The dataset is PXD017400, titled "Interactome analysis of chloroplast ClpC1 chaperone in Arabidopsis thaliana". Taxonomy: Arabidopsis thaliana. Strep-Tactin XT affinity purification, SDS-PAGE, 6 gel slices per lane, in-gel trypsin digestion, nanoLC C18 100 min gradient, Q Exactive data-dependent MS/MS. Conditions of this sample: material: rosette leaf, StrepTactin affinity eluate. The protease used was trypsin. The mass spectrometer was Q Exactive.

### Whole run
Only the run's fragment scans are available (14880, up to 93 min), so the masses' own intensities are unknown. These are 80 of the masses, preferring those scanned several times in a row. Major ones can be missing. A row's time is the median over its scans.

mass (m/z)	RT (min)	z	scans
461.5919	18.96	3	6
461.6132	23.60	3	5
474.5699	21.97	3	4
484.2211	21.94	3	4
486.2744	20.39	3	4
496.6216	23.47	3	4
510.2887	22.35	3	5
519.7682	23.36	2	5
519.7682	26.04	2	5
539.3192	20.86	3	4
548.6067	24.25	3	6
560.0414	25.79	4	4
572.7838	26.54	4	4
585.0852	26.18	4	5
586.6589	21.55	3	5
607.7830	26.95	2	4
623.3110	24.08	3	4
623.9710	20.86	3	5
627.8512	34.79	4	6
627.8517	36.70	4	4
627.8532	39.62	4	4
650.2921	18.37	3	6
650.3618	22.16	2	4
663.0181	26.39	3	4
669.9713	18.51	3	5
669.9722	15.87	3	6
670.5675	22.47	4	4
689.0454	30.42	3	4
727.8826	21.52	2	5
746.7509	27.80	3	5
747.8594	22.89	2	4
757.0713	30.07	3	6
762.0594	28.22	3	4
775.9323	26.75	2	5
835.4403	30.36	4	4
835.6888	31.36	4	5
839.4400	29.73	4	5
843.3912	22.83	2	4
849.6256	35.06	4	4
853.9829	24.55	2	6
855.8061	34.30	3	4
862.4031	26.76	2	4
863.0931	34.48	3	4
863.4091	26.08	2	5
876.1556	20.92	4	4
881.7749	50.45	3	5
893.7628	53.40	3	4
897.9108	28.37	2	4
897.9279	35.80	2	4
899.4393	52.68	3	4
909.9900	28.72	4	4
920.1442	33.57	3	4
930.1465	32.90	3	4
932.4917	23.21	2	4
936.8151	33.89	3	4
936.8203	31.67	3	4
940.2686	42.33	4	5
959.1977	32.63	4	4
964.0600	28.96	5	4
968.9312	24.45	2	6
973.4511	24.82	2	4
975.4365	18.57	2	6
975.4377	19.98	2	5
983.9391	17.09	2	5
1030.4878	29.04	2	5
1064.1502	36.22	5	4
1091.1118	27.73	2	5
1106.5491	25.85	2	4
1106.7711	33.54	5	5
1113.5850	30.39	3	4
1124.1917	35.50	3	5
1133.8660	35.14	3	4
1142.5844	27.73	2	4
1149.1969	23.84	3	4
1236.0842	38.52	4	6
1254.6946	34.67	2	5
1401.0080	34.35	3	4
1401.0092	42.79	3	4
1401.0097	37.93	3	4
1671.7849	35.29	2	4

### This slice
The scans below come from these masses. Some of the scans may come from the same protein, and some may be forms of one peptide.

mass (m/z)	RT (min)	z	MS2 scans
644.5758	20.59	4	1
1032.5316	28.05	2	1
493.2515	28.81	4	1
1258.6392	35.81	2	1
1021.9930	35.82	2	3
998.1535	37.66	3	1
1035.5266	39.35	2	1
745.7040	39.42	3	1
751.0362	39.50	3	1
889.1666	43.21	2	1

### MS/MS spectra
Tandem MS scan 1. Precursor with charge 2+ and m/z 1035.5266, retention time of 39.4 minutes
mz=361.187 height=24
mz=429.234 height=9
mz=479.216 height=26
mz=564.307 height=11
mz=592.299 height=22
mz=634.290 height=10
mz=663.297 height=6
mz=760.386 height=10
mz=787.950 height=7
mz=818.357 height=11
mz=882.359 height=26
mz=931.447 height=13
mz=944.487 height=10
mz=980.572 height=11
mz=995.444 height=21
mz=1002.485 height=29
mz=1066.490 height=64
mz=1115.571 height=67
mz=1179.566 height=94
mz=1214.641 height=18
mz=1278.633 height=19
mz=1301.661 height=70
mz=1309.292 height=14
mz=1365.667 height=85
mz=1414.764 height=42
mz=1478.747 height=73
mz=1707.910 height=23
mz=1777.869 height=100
What it could be:
- YLSDILSVLALTM[Oxidation]SADGER | confident
Protein: 26S proteasome non-ATPase regulatory subunit 2 homolog A (RPN1A, Q9SIV2)
Labelled peaks: 1179.57 y11+, 1365.67 y13+, 1478.75 y14+, 1301.66 y13-CH4SO+, 1115.57 y11-CH4SO+, 1066.49 y10+, 1002.49 y10-CH4SO+, 882.36 y8+, 479.22 b4+, 361.19 y3+, 592.30 b5+, 995.44 y9+, 1278.63 y12+, 1214.64 y12-CH4SO+, 931.45 y9-CH4SO+, 429.23 LSDI internal

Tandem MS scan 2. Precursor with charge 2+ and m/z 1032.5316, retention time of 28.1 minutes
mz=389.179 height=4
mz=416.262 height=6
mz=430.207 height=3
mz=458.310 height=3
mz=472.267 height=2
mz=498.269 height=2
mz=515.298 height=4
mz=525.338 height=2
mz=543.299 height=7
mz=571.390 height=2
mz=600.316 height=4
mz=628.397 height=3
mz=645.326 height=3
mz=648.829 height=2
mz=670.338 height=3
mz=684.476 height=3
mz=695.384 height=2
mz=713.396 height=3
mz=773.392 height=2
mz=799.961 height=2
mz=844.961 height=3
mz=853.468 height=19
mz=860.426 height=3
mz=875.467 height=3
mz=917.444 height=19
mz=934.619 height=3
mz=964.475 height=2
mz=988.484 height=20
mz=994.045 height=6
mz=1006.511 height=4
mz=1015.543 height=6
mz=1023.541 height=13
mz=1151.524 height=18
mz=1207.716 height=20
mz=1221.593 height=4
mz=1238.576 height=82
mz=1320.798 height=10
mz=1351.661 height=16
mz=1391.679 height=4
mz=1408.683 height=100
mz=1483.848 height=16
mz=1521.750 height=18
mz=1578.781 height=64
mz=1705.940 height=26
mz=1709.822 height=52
What it could be:
- IGAIMGLGISYAGSQNDQIR | confident
Protein: 26S proteasome non-ATPase regulatory subunit 2 homolog A (RPN1A, Q9SIV2)
Labelled peaks: 1408.68 y13+, 1238.58 y11+, 1578.78 y15+, 1709.82 y16+, 988.48 y9+, 917.44 y8+, 1521.75 y14+, 1151.52 y10+, 1351.66 y12+, 1023.54 precursor-H2O++, 543.30 b6+, 416.26 y3+, 1391.68 y13-NH3+, 515.30 a6+, 713.40 b8+, 860.43 y7+, 645.33 y5+, 695.38 b8-H2O+, 773.39 y6+

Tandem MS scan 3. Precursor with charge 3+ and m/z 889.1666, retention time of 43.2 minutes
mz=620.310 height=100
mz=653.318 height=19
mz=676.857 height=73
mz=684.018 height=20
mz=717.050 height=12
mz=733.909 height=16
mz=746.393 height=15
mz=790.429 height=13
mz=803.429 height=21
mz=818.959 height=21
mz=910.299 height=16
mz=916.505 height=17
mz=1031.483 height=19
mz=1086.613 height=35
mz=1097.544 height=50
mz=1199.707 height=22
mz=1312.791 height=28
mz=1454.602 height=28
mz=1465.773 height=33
What it could be:
- RLGHNFVGTEQILLGLIGEGTGIAAK with an M+1 precursor | probable
Protein: Chaperone protein ClpC1, chloroplastic (CLPC1, Q9FI56) (or a close relative)
Labelled peaks: 620.31 b11++, 676.86 b12++, 1086.61 y12+, 1465.77 b13+, 1312.79 y14+, 1199.71 y13+, 803.43 y9+, 916.51 y10+, 746.39 y8+

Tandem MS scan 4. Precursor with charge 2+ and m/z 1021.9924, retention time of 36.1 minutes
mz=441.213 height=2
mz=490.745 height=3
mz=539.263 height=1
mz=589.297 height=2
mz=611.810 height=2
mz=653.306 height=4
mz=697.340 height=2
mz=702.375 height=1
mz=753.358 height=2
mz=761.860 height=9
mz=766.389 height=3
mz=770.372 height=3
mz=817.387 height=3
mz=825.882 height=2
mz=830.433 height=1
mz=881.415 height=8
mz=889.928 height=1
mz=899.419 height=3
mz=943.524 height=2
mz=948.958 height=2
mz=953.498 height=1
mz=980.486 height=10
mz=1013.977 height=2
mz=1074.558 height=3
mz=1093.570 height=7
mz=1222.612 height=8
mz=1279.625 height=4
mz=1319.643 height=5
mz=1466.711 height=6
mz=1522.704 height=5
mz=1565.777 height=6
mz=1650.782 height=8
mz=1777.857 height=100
What it could be: none found

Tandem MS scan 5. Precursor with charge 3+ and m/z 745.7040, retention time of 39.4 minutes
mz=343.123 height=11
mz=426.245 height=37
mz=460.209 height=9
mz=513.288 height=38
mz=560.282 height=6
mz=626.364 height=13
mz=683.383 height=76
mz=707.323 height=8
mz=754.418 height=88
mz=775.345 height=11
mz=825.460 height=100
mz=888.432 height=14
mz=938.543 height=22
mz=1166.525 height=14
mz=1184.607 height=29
What it could be:
- DTSGVSEVIYDMIAAGLSPGPR | confident
Protein: T6K12.12 protein (T6K12.12, Q9M8Y2)
Labelled peaks: 825.46 y9+, 754.42 y8+, 683.38 y7+, 513.29 y5+, 426.25 y4+, 1184.61 y12+, 938.54 y10+, 888.43 b9+, 1166.53 b11+, 626.36 y6+, 343.12 b4-H2O+, 775.35 b8+, 460.21 b5+

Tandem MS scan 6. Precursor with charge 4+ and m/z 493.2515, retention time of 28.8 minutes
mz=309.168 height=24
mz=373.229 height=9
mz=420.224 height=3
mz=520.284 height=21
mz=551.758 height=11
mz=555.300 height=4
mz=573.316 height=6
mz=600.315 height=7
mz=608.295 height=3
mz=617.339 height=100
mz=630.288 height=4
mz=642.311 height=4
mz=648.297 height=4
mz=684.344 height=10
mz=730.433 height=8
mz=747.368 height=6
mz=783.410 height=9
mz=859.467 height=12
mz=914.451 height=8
What it could be:
- VQDVAELLGMMVEDHKR | probable
Protein: T6K12.12 protein (T6K12.12, Q9M8Y2)
Labelled peaks: 551.76 y9++, 684.34 y5+, 783.41 y6+, 914.45 y7+, 555.30 y4+, 642.31 b6+

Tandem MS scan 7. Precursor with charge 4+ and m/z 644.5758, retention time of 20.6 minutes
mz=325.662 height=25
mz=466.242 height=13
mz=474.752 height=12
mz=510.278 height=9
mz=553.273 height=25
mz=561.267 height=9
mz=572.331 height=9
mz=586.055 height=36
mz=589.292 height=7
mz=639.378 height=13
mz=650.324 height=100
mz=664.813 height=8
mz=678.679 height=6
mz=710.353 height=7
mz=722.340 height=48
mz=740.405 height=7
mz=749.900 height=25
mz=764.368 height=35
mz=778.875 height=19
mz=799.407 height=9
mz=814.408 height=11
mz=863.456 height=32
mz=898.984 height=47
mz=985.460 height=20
What it could be:
- SFHGLVVAHALN[Deamidated]GDEQGAMHSLRK | probable
Protein: T6K12.12 protein (T6K12.12, Q9M8Y2)
Labelled peaks: 722.34 y13++, 586.06 y22++++, 778.88 y14++, 474.75 b9++, 814.41 y15++, 510.28 b10++, 664.81 y12++, 740.41 b7+, 710.35 b14++, 678.68 y19+++

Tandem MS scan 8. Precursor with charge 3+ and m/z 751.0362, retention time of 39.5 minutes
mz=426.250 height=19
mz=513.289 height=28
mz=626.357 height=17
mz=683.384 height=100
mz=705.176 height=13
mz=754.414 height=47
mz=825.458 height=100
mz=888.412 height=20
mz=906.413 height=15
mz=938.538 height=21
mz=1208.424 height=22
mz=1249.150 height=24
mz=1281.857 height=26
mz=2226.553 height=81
Compared with scan 5, the neutral mass is about 16.00 Da heavier. Recurring here: that scan's y4+, y6+, y7+, y8+, y9+ and y10+.
What it could be:
- DTSGVSEVIYDM[Oxidation]IAAGLSPGPR | probable
Protein: T6K12.12 protein (T6K12.12, Q9M8Y2)
Labelled peaks: 683.38 y7+, 825.46 y9+, 754.41 y8+, 938.54 y10+, 426.25 y4+, 626.36 y6+

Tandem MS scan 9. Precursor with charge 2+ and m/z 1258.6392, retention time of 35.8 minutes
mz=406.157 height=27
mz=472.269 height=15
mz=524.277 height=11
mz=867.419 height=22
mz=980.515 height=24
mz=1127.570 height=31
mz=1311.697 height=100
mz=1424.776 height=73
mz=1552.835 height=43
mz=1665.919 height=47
What it could be:
- FEEYPNALQIALFLDNTQYVK | probable
Protein: 26S proteasome non-ATPase regulatory subunit 2 homolog A (RPN1A, Q9SIV2)
Labelled peaks: 1311.70 y11+, 1424.78 y12+, 1665.92 y14+, 1552.84 y13+, 1127.57 y9+, 406.16 b3+, 867.42 y7+

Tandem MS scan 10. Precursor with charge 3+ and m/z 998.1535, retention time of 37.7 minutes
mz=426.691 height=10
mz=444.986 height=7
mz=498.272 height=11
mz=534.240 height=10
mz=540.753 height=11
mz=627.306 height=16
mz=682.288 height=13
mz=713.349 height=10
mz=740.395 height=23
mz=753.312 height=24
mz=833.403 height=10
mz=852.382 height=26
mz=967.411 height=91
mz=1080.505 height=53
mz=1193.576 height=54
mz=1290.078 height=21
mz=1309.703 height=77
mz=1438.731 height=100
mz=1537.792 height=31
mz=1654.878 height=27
What it could be:
- HNAETEAVDLLM[Oxidation]DVEDLDLLLEHVDK | probable
Protein: 26S proteasome non-ATPase regulatory subunit 2 homolog A (RPN1A, Q9SIV2)
Labelled peaks: 1438.73 y12+, 967.41 b9+, 1309.70 y11+, 1193.58 b11+, 1080.51 b10+, 1537.79 y13+, 852.38 b8+, 753.31 b7+, 740.40 y6+, 627.31 y5+, 682.29 b6+, 498.27 y4+, 540.75 b10++, 426.69 b8++

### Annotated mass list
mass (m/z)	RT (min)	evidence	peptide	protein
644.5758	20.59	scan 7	SFHGLVVAHALN[Deamidated]GDEQGAMHSLRK	T6K12.12
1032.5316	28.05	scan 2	IGAIMGLGISYAGSQNDQIR	RPN1A
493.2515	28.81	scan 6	VQDVAELLGMMVEDHKR	T6K12.12
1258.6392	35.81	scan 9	FEEYPNALQIALFLDNTQYVK	RPN1A
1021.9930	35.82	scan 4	no label	-
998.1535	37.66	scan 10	HNAETEAVDLLM[Oxidation]DVEDLDLLLEHVDK	RPN1A
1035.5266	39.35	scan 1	YLSDILSVLALTM[Oxidation]SADGER	RPN1A
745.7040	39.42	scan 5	DTSGVSEVIYDMIAAGLSPGPR	T6K12.12
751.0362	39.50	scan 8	DTSGVSEVIYDM[Oxidation]IAAGLSPGPR	T6K12.12
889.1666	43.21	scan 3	RLGHNFVGTEQILLGLIGEGTGIAAK with an M+1 precursor	CLPC1 (or a close relative)

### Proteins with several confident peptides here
- Scans 1, 2, 9 and 10: 4 peptides of 26S proteasome non-ATPase regulatory subunit 2 homolog A (RPN1A, Q9SIV2). These scans cover residues 115-133, 193-218, 254-274 and 484-503 of its 891 residues.
- Scans 5, 6, 7 and 8: 3 peptides of T6K12.12 protein (T6K12.12, Q9M8Y2). These scans cover residues 88-133 and 304-320 of its 913 residues.